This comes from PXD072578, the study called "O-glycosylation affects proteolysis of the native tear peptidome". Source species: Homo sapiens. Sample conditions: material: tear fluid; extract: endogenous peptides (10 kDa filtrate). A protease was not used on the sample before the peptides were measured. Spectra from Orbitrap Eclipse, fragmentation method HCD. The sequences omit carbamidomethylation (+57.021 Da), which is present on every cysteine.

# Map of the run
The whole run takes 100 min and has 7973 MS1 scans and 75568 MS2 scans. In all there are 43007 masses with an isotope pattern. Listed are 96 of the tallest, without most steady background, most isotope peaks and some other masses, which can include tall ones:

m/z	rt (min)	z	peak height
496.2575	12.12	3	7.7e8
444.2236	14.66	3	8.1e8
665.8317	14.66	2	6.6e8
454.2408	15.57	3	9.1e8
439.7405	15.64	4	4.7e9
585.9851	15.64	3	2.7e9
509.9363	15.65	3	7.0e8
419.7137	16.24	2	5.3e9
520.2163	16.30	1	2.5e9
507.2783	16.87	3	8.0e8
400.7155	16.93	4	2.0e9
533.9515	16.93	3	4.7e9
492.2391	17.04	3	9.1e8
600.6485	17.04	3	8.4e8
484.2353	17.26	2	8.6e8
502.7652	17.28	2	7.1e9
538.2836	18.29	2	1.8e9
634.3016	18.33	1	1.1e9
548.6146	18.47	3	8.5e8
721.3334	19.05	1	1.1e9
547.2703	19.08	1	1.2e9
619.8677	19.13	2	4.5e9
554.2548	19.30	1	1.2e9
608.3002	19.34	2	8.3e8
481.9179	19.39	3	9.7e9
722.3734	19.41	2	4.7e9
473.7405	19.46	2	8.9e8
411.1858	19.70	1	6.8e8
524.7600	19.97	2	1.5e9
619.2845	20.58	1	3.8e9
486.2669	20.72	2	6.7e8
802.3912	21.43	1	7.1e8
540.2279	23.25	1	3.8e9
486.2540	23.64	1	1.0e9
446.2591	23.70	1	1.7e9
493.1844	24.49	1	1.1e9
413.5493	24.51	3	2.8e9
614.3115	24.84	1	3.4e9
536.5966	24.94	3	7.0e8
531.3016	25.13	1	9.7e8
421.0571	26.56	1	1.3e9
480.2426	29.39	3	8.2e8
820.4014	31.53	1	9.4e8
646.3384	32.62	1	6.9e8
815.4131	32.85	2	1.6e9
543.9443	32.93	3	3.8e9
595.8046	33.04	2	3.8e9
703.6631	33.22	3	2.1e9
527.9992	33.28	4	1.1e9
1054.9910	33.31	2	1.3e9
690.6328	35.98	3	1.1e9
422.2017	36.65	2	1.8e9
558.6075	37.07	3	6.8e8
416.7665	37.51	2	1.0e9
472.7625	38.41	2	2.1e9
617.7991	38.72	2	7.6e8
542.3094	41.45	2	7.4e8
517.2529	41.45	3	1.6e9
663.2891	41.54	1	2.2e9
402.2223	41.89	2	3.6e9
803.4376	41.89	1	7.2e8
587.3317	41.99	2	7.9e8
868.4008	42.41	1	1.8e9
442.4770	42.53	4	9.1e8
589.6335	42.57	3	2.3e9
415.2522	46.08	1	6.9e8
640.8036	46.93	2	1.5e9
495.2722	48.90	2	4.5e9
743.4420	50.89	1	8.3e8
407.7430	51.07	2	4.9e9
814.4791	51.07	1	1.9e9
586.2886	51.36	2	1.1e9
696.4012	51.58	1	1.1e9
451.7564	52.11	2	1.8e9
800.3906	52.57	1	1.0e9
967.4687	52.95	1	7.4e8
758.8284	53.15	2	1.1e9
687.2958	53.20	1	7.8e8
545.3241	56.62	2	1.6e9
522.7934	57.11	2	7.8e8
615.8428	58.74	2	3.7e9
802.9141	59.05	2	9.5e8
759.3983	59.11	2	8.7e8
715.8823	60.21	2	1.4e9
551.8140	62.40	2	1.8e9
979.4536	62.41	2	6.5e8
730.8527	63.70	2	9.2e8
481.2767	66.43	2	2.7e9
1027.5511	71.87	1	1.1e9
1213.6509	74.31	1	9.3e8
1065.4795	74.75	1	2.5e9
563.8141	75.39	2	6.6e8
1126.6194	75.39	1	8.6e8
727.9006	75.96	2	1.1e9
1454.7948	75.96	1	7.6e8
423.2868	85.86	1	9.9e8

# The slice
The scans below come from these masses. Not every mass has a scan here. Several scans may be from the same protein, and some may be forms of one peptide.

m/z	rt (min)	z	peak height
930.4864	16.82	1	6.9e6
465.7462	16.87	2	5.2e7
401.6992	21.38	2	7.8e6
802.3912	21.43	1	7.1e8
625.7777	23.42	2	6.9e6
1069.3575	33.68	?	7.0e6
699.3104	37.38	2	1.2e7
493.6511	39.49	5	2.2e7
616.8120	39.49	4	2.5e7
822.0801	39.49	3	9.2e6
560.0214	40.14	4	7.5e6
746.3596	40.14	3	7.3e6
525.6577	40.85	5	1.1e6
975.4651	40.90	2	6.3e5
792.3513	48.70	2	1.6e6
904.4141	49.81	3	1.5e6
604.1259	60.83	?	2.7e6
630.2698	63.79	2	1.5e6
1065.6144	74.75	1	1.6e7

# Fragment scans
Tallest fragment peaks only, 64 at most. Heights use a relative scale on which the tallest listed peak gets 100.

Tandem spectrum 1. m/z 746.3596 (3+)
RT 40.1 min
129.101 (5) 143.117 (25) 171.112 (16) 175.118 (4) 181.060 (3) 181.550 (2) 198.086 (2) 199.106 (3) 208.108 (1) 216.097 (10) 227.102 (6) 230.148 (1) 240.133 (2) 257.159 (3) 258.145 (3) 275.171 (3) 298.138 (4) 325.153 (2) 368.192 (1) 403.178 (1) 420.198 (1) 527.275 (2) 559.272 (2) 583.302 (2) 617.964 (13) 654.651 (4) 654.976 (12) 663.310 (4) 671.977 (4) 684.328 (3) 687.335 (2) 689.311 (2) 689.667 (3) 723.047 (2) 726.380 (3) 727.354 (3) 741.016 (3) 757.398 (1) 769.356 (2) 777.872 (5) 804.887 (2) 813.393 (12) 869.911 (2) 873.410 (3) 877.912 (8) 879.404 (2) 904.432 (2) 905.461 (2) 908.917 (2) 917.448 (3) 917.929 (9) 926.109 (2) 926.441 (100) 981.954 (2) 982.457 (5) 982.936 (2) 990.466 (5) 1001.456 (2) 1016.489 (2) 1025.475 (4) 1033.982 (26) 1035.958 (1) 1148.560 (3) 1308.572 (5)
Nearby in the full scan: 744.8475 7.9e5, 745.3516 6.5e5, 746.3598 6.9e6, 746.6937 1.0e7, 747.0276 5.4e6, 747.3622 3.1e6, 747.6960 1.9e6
Fragment assignments: a2 at 143.117; b2 at 171.112; y1 at 175.118; internal-SQ-H2O at 198.086; internal-PE-CO at 199.106; internal-SQ at 216.097; internal-PE at 227.102; a3 at 230.148; b3-H2O at 240.133; b3 at 258.145; internal-PEA at 298.138; b4-H2O at 368.192; y3-NH3 at 403.178; y3 at 420.198; y4-NH3 at 559.272; y9++ at 663.310; y5-NH3 at 687.335; y10++ at 727.354; y11-NH3++ at 769.356; y11++ at 777.872; y12-NH3++ at 804.887; y12++ at 813.393; y6-NH3 at 873.410; y13++ at 877.912; y14-H2O++ at 917.448; y14-NH3++ at 917.929; y14++ at 926.441; y15-NH3++ at 981.954; y15-NH3++ 13C at 982.457; y15++ at 990.466; y7-NH3 at 1001.456; y16-NH3++ at 1025.475; y16++ at 1033.982; y9-NH3 at 1308.572
First choice: AVSQPEATKCFQWQRNMR
How sure: high
Competing matches: none in contention
Source protein: Lactotransferrin (LTF, P02788)

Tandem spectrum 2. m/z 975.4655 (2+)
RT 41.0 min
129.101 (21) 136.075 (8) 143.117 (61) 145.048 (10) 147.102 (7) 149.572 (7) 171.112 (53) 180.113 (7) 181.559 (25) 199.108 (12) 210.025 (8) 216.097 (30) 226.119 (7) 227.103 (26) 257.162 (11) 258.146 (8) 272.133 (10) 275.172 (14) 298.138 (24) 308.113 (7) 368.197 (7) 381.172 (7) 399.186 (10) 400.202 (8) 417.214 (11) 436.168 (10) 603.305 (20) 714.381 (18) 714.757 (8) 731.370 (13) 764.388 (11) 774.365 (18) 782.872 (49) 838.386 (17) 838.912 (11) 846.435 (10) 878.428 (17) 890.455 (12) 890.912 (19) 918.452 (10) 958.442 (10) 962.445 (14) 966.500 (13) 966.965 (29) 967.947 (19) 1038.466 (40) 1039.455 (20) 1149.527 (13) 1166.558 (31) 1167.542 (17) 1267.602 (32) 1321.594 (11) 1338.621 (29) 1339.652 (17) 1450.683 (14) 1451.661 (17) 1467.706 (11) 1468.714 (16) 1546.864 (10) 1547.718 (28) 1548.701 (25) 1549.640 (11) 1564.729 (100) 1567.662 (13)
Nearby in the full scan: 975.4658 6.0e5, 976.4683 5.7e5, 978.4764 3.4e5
Relative to scan 1, this peptide measures about 287.14 Da lighter. The peaks in common include scan 1's b2 and b3. Shifted by that mass, divided by the ion's charge: scan 1's y14++ to 782.872 (y12++ here).
Fragment assignments: a2 at 143.117; b2 at 171.112; internal-PE-CO at 199.108; internal-SQ at 216.097; internal-QP at 226.119; internal-PE at 227.103; b3 at 258.146; y2-NH3 at 272.133; internal-PEA at 298.138; b4-H2O at 368.197; internal-PEAT at 399.186; y3 at 417.214; internal-CFQ at 436.168; y4 at 603.305; y5 at 731.370; y12-NH3++ at 774.365; y12++ at 782.872; y13-NH3++ at 838.386; y6 at 878.428; parent-NH3++ at 966.965; y7 at 1038.466; y8-NH3 at 1149.527; y8 at 1166.558; y9 at 1267.602; y10-NH3 at 1321.594; y10 at 1338.621; y11 at 1467.706; y11 13C at 1468.714; y12-NH3 at 1547.718; y12 at 1564.729
First choice: AVSQPEATKCFQWQRN
How sure: high
Competing matches: none in contention
Source protein: Lactotransferrin (LTF, P02788)

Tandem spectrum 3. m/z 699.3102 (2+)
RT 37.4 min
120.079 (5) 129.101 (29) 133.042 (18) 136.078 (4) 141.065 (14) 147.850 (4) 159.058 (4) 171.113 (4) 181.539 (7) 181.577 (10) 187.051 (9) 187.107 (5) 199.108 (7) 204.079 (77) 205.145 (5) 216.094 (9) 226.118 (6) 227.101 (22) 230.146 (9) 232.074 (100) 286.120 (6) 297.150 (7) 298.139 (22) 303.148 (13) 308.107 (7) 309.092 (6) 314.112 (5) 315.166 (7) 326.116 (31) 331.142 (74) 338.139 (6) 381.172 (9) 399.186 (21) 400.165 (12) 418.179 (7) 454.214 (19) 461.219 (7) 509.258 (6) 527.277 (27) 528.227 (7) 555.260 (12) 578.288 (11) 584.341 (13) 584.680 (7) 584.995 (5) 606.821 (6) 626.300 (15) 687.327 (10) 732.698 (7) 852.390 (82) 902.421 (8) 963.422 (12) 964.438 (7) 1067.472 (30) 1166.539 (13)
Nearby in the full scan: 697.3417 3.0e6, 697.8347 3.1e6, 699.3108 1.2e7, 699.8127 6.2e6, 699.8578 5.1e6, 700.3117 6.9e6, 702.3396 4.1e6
Fragment assignments: F immonium at 120.079; a1 at 133.042; internal-AV at 171.113; internal-VS at 187.107; internal-PE-CO at 199.108; a2 at 204.079; internal-QP at 226.118; internal-PE at 227.101; b2 at 232.074; internal-PEA at 298.139; a3 at 303.148; y2-H2O at 308.107; internal-VSQ at 315.166; y2 at 326.116; b3 at 331.142; internal-PEAT at 399.186; b4-H2O at 400.165; b4 at 418.179; y3 at 454.214; internal-ATKC at 461.219; internal-PEATK at 527.277; b5-H2O at 528.227; y4 at 555.260; y5 at 626.300; y7 at 852.390; y8-NH3 at 963.422; y9 at 1067.472; y10 at 1166.539
First choice: CAVSQPEATKCF
How sure: high
Competing matches: none in contention
Source protein: Lactotransferrin (LTF, P02788)

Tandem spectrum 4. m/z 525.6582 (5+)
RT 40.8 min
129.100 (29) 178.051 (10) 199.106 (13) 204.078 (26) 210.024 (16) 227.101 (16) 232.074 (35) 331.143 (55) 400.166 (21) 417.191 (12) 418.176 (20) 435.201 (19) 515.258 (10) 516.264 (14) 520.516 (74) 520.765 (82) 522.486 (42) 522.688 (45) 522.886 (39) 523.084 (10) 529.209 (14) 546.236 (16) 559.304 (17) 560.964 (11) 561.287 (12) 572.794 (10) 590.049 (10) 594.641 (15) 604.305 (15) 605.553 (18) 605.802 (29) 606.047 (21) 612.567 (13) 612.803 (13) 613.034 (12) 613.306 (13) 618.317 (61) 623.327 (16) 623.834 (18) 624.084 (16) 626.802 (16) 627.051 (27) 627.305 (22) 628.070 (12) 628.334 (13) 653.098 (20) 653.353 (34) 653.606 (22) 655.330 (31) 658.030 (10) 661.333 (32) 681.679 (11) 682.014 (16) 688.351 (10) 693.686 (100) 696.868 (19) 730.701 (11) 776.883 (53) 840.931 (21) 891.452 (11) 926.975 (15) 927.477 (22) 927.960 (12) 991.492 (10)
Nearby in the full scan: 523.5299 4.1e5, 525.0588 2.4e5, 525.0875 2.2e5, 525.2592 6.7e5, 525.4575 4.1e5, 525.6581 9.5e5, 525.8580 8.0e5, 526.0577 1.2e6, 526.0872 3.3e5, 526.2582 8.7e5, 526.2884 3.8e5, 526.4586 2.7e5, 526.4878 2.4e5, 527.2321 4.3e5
Relative to scan 3, this peptide measures about 1226.65 Da heavier. Shared peaks include that scan's b2, b3 and b4.
Fragment assignments: a2 at 204.078; b2 at 232.074; b3 at 331.143; b4-H2O at 400.166; b4 at 418.176; b5-NH3 at 529.209; b5 at 546.236; y8++ at 559.304; y12+++ at 560.964; y13+++ at 594.641; y14+++ at 618.317; y9++ at 623.327; y9++ 13C at 623.834; y15+++ at 661.333; y10-NH3++ at 688.351; y16+++ at 693.686; y10++ at 696.868; y11++ at 776.883; y12++ at 840.931; y13++ at 891.452; y14++ at 926.975; y14++ 13C at 927.477; y15++ at 991.492
First choice: CAVSQPEATKCFQWQRNMRKV
How sure: high
Competing matches: none in contention
Source protein: Lactotransferrin (LTF, P02788)

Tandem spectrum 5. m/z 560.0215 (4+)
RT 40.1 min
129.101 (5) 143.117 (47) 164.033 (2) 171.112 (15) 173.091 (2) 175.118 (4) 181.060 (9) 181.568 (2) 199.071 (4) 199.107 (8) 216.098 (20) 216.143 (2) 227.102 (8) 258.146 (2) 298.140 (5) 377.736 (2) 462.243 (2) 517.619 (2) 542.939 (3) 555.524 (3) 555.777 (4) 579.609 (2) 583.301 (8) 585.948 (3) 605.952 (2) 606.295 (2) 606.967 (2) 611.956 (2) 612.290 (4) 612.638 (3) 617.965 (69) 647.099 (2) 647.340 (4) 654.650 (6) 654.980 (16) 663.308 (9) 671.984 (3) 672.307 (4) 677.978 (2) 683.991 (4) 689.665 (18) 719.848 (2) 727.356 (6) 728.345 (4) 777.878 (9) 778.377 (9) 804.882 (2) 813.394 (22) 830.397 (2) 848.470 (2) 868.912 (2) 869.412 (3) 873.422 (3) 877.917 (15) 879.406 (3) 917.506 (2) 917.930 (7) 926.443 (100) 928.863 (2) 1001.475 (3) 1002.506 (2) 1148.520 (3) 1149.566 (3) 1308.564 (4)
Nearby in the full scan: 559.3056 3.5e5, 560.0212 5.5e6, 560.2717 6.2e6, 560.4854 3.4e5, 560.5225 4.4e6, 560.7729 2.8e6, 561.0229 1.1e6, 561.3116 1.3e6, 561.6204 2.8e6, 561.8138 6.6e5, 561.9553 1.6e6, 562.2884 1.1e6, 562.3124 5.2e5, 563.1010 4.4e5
The same neutral mass as scan 1, at another charge and at about the same time. Recurring here: that scan's b3, y1, y9++, y10++, y11++, y12++, y13++ and y14++.
Fragment assignments: a2 at 143.117; b2 at 171.112; internal-AT at 173.091; y1 at 175.118; internal-PE-CO at 199.107; internal-SQ at 216.098; internal-PE at 227.102; b3 at 258.146; internal-PEA at 298.140; parent-H2O++++ at 555.524; parent-NH3++++ at 555.777; b6 at 612.290; y14+++ at 617.965; y9++ at 663.308; y16+++ at 689.665; y10++ at 727.356; y11++ at 777.878; y11++ 13C at 778.377; y12-NH3++ at 804.882; y12++ at 813.394; y13-H2O++ at 868.912; y13-NH3++ at 869.412; y6-NH3 at 873.422; y13++ at 877.917; y14-NH3++ at 917.930; y14++ at 926.443; y7-NH3 at 1001.475; y9-NH3 at 1308.564
First choice: AVSQPEATKCFQWQRNMR
How sure: high
Competing matches: none in contention
Source protein: Lactotransferrin (LTF, P02788)

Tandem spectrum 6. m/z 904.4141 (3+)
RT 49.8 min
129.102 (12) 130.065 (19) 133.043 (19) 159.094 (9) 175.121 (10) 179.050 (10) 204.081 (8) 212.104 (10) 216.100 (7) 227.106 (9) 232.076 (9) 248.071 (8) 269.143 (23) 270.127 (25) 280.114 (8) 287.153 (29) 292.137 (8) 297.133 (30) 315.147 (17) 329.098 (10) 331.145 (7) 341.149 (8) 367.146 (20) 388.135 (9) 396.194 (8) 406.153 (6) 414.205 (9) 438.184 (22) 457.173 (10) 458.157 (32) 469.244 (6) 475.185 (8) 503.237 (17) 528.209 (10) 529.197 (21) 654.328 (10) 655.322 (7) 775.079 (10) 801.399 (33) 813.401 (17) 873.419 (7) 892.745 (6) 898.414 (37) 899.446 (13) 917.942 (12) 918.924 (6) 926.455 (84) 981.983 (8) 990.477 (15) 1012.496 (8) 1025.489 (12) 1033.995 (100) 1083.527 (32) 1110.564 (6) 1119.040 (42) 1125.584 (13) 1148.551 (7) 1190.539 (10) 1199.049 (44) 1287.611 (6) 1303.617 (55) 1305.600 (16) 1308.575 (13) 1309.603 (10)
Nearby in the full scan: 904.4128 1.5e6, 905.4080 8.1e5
Compared with scan 1, this peptide measures about 474.16 Da heavier. The peaks in common include scan 1's y1, y12++, y14++, y15++ and y16++.
Fragment assignments: C(cam) immonium at 133.043; W immonium at 159.094; y1 at 175.121; internal-CA-CO at 204.081; internal-SQ at 216.100; internal-PE at 227.106; internal-CA at 232.076; a2 at 287.153; b2-H2O at 297.133; b2 at 315.147; internal-CAV at 331.145; b3-H2O at 457.173; b3-NH3 at 458.157; b3 at 475.185; b4-H2O at 528.209; b4-NH3 at 529.197; y12++ at 813.401; y6-NH3 at 873.419; parent-H2O+++ at 898.414; y14-NH3++ at 917.942; y14++ at 926.455; y15++ at 990.477; y16-NH3++ at 1025.489; y16++ at 1033.995; y17++ at 1083.527; y18++ at 1119.040; y8-NH3 at 1148.551; y19-NH3++ at 1190.539; y19++ at 1199.049; y9-NH3 at 1308.575
First choice: QWCAVSQPEATKCFQWQRNMR
How sure: fairly high
Competing matches: none in contention
Source protein: Lactotransferrin (LTF, P02788)

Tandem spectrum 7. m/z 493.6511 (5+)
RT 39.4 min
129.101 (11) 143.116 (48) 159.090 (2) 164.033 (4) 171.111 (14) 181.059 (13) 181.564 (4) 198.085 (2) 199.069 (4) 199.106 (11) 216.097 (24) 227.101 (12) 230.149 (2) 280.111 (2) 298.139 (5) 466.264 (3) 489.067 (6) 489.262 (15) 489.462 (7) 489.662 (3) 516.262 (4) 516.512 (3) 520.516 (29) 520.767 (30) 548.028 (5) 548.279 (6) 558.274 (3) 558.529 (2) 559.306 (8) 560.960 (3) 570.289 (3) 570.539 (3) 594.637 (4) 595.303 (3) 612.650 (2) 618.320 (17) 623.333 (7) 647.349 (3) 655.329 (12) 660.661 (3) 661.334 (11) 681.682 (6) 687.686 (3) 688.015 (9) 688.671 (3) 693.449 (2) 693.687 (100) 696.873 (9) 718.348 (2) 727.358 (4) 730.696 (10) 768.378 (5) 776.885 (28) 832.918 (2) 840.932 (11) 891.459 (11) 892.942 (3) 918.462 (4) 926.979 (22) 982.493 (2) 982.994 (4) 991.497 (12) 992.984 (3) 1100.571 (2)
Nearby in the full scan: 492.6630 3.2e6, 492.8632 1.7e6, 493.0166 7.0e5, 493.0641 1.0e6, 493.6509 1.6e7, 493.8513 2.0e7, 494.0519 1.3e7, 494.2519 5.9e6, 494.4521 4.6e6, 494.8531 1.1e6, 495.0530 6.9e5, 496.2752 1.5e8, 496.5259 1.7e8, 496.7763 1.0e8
Compared with scan 4, this peptide measures about 160.04 Da lighter. The peaks in common include scan 4's y12+++, y13++, y13+++, y14++, y14+++, y15++, y15+++ and y16+++. Shifted by that mass: that scan's b3 to 171.111 (b2 here).
Fragment assignments: a2 at 143.116; W immonium at 159.090; b2 at 171.111; internal-PE-CO at 199.106; internal-SQ at 216.097; internal-PE at 227.101; a3 at 230.149; internal-PEA at 298.139; y7++ at 466.264; y8++ at 559.306; y12+++ at 560.960; y13+++ at 594.637; y14+++ at 618.320; y9++ at 623.333; y15+++ at 661.334; y16+++ at 693.687; y10++ at 696.873; y11-NH3++ at 768.378; y11++ at 776.885; y12++ at 840.932; y13++ at 891.459; y14-NH3++ at 918.462; y14++ at 926.979; y15-H2O++ at 982.493; y15-NH3++ at 982.994; y15++ at 991.497; y8-NH3 at 1100.571
First choice: AVSQPEATKCFQWQRNMRKV
How sure: high
Competing matches: none in contention
Source protein: Lactotransferrin (LTF, P02788)

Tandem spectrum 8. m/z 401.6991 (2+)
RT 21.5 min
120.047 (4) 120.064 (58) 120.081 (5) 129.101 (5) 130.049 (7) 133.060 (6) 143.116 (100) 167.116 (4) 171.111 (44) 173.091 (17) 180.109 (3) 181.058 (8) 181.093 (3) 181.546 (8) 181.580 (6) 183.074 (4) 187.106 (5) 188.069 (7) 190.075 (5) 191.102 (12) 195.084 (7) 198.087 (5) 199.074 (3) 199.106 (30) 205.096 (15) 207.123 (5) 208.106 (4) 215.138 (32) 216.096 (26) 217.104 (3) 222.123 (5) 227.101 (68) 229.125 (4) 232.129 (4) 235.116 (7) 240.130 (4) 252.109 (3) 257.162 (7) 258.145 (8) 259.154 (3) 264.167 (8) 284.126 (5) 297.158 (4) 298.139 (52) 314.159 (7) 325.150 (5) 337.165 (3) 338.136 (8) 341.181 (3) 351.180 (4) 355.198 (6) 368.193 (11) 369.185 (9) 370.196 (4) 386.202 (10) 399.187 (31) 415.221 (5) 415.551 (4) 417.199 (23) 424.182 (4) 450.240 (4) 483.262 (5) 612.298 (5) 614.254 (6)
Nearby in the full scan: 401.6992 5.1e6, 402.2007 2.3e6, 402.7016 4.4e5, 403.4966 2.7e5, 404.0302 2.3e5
Against scan 2, this peptide measures about 1147.53 Da lighter. Shared peaks include that scan's b2 and b3. Moved by the same mass: scan 2's y12 to 417.199 (y4 here).
Fragment assignments: y1 at 120.064; a2 at 143.116; b2 at 171.111; y2-H2O at 173.091; internal-VS at 187.106; y2 at 191.102; internal-SQ-H2O at 198.087; internal-PE-CO at 199.106; internal-SQ at 216.096; internal-PE at 227.101; b3-H2O at 240.130; b3 at 258.145; internal-PEA at 298.139; b4-H2O at 368.193; b4 at 386.202; y4-H2O at 399.187; y4 at 417.199; b5 at 483.262; b6 at 612.298
First choice: AVSQPEAT
How sure: fairly high
Competing matches: none in contention
Source protein: Lactotransferrin (LTF, P02788)

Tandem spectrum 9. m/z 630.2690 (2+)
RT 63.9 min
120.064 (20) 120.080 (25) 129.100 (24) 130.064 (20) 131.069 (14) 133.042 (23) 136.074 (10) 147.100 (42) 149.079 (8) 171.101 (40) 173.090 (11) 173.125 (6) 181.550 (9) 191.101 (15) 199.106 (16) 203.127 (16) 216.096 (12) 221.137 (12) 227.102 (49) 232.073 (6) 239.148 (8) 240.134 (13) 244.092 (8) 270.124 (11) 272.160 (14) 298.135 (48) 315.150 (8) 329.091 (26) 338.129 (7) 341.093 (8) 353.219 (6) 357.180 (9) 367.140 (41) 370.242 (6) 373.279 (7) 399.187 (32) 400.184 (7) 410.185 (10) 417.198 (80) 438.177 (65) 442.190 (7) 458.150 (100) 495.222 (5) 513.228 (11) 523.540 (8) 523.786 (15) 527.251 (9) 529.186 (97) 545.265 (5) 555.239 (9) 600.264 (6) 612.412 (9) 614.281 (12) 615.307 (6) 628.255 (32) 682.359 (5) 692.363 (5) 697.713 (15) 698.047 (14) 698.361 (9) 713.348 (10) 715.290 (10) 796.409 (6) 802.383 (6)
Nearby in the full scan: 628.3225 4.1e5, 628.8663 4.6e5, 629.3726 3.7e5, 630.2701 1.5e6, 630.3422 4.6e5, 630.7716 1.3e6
Against scan 8, the neutral mass is about 457.14 Da heavier. The peaks in common include scan 8's y1, y2 and y4. Shifted by that mass: that scan's b2 to 628.255 (b5 here), b3 to 715.290 (b6 here).
Fragment assignments: y1 at 120.064; C(cam) immonium at 133.042; y2-H2O at 173.090; y2 at 191.101; a2 at 270.124; y4-H2O at 399.187; y4 at 417.198; internal-SQPE at 442.190; b3 at 458.150; y5-H2O at 527.251; b4 at 529.186; y5 at 545.265; a5 at 600.264; y6-H2O at 614.281; b5 at 628.255; y7-H2O at 713.348; b6 at 715.290; y8 at 802.383
First choice: [Gln->pyro-Glu]-QWCAVSQPEAT
How sure: high
Competing matches: none in contention
Source protein: Lactotransferrin (LTF, P02788)

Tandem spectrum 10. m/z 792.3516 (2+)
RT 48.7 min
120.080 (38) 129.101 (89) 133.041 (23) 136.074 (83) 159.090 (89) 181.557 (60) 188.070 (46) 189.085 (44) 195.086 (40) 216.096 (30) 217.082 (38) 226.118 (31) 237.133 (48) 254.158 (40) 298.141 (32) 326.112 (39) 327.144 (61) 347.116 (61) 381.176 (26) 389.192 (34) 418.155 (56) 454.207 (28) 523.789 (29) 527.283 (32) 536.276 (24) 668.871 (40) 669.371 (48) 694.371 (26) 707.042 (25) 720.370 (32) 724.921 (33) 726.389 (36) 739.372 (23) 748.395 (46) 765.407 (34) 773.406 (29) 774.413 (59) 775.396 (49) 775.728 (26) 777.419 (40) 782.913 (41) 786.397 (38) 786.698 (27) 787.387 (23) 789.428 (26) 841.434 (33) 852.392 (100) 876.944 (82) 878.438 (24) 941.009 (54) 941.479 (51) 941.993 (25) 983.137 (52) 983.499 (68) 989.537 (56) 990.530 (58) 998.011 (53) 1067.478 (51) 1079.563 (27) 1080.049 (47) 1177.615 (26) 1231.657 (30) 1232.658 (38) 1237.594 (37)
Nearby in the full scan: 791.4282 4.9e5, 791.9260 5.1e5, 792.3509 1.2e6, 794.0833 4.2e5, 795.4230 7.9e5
Against scan 3, the neutral mass is about 186.08 Da heavier. The peaks in common include that scan's y2, y3, y7 and y9. Shifted by that mass: scan 3's b2 to 418.155 (b3 here).
Fragment assignments: F immonium at 120.080; C(cam) immonium at 133.041; W immonium at 159.090; y2 at 326.112; b2 at 347.116; b3 at 418.155; y3 at 454.207; y7 at 852.392; y9 at 1067.478; y11 at 1237.594
First choice: WCAVSQPEATKCF
How sure: high
Competing matches: none in contention
Source protein: Lactotransferrin (LTF, P02788)

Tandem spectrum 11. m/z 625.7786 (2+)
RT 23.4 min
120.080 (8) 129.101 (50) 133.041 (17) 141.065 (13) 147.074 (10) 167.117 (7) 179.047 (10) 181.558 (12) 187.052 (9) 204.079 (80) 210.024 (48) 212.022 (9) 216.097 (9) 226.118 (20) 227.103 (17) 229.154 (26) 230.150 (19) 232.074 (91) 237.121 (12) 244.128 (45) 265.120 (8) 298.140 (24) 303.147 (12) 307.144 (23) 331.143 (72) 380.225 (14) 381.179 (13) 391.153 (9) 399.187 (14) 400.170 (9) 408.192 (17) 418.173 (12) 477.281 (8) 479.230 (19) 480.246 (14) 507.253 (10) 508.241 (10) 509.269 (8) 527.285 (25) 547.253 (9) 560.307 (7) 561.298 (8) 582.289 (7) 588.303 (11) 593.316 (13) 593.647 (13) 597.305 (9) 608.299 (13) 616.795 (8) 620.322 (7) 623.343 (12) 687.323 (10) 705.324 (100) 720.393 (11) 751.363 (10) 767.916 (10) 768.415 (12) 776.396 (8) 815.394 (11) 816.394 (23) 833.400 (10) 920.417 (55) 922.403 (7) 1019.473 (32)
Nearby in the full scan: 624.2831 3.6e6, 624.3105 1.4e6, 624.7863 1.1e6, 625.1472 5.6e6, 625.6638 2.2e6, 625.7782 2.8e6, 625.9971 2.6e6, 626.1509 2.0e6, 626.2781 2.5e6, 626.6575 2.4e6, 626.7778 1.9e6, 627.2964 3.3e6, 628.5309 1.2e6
Against scan 3, this peptide measures about 147.06 Da lighter. Recurring here: that scan's b2, b3 and b4. Moved by the same mass: that scan's y2 to 179.047 (y1 here), y3 to 307.144 (y2 here), y4 to 408.192 (y3 here), y5 to 479.230 (y4 here), y7 to 705.324 (y6 here).
Fragment assignments: a1 at 133.041; y1 at 179.047; a2 at 204.079; internal-SQ at 216.097; internal-QP at 226.118; internal-PE at 227.103; internal-TK at 230.150; b2 at 232.074; internal-PEA at 298.140; a3 at 303.147; y2 at 307.144; b3 at 331.143; internal-PEAT at 399.187; b4-H2O at 400.170; y3 at 408.192; b4 at 418.173; y4 at 479.230; internal-PEATK at 527.285; y6-H2O at 687.323; y6 at 705.324; y8 at 920.417; y9 at 1019.473
First choice: CAVSQPEATKC
How sure: high
Competing matches: none in contention
Source protein: Lactotransferrin (LTF, P02788)

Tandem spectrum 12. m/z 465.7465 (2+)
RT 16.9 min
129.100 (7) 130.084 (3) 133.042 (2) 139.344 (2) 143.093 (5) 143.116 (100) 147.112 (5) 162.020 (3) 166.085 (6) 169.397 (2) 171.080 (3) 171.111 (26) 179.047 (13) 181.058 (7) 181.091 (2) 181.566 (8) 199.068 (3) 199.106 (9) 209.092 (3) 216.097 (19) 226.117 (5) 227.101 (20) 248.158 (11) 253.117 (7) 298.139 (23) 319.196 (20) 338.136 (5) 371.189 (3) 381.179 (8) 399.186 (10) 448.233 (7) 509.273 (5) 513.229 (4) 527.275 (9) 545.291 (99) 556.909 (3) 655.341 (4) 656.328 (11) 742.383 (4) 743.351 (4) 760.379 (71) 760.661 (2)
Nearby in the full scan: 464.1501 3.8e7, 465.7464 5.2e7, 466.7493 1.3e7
Compared with scan 8, the neutral mass is about 128.09 Da heavier. The peaks in common include scan 8's b2. Shifted by that mass: scan 8's y1 to 248.158 (y2 here), y2 to 319.196 (y3 here), y4 to 545.291 (y5 here).
Fragment assignments: y1-H2O at 129.100; y1-NH3 at 130.084; a2 at 143.116; y1 at 147.112; b2 at 171.111; internal-PE-CO at 199.106; internal-PE-H2O at 209.092; internal-SQ at 216.097; internal-QP at 226.117; internal-PE at 227.101; y2 at 248.158; internal-PEA at 298.139; y3 at 319.196; internal-PEAT at 399.186; y4 at 448.233; y5-H2O at 527.275; y5 at 545.291; y6-H2O at 655.341; y6-NH3 at 656.328; y7-NH3 at 743.351; y7 at 760.379
First choice: AVSQPEATK
How sure: high
Competing matches: none in contention
Source protein: Lactotransferrin (LTF, P02788)

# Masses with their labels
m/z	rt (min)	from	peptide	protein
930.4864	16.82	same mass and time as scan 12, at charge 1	AVSQPEATK	LTF
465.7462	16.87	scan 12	AVSQPEATK	LTF
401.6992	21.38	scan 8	AVSQPEAT	LTF
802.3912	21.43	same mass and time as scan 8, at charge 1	AVSQPEAT	LTF
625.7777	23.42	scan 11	CAVSQPEATKC	LTF
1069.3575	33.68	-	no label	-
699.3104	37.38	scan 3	CAVSQPEATKCF	LTF
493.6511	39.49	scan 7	AVSQPEATKCFQWQRNMRKV	LTF
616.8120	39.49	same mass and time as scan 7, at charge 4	AVSQPEATKCFQWQRNMRKV	LTF
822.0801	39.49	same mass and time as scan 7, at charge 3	AVSQPEATKCFQWQRNMRKV	LTF
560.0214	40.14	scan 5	AVSQPEATKCFQWQRNMR	LTF
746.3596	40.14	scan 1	AVSQPEATKCFQWQRNMR	LTF
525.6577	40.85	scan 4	CAVSQPEATKCFQWQRNMRKV	LTF
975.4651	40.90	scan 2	AVSQPEATKCFQWQRN	LTF
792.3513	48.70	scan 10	WCAVSQPEATKCF	LTF
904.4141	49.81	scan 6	QWCAVSQPEATKCFQWQRNMR	LTF
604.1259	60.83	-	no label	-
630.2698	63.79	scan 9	[Gln->pyro-Glu]-QWCAVSQPEAT	LTF
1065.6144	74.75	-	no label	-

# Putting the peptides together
- Scans 1, 2, 3, 4, 5, 6, 7, 8, 9, 10, 11 and 12: 11 peptides of Lactotransferrin (LTF, P02788). These scans cover residues 26-48 of its 710 residues.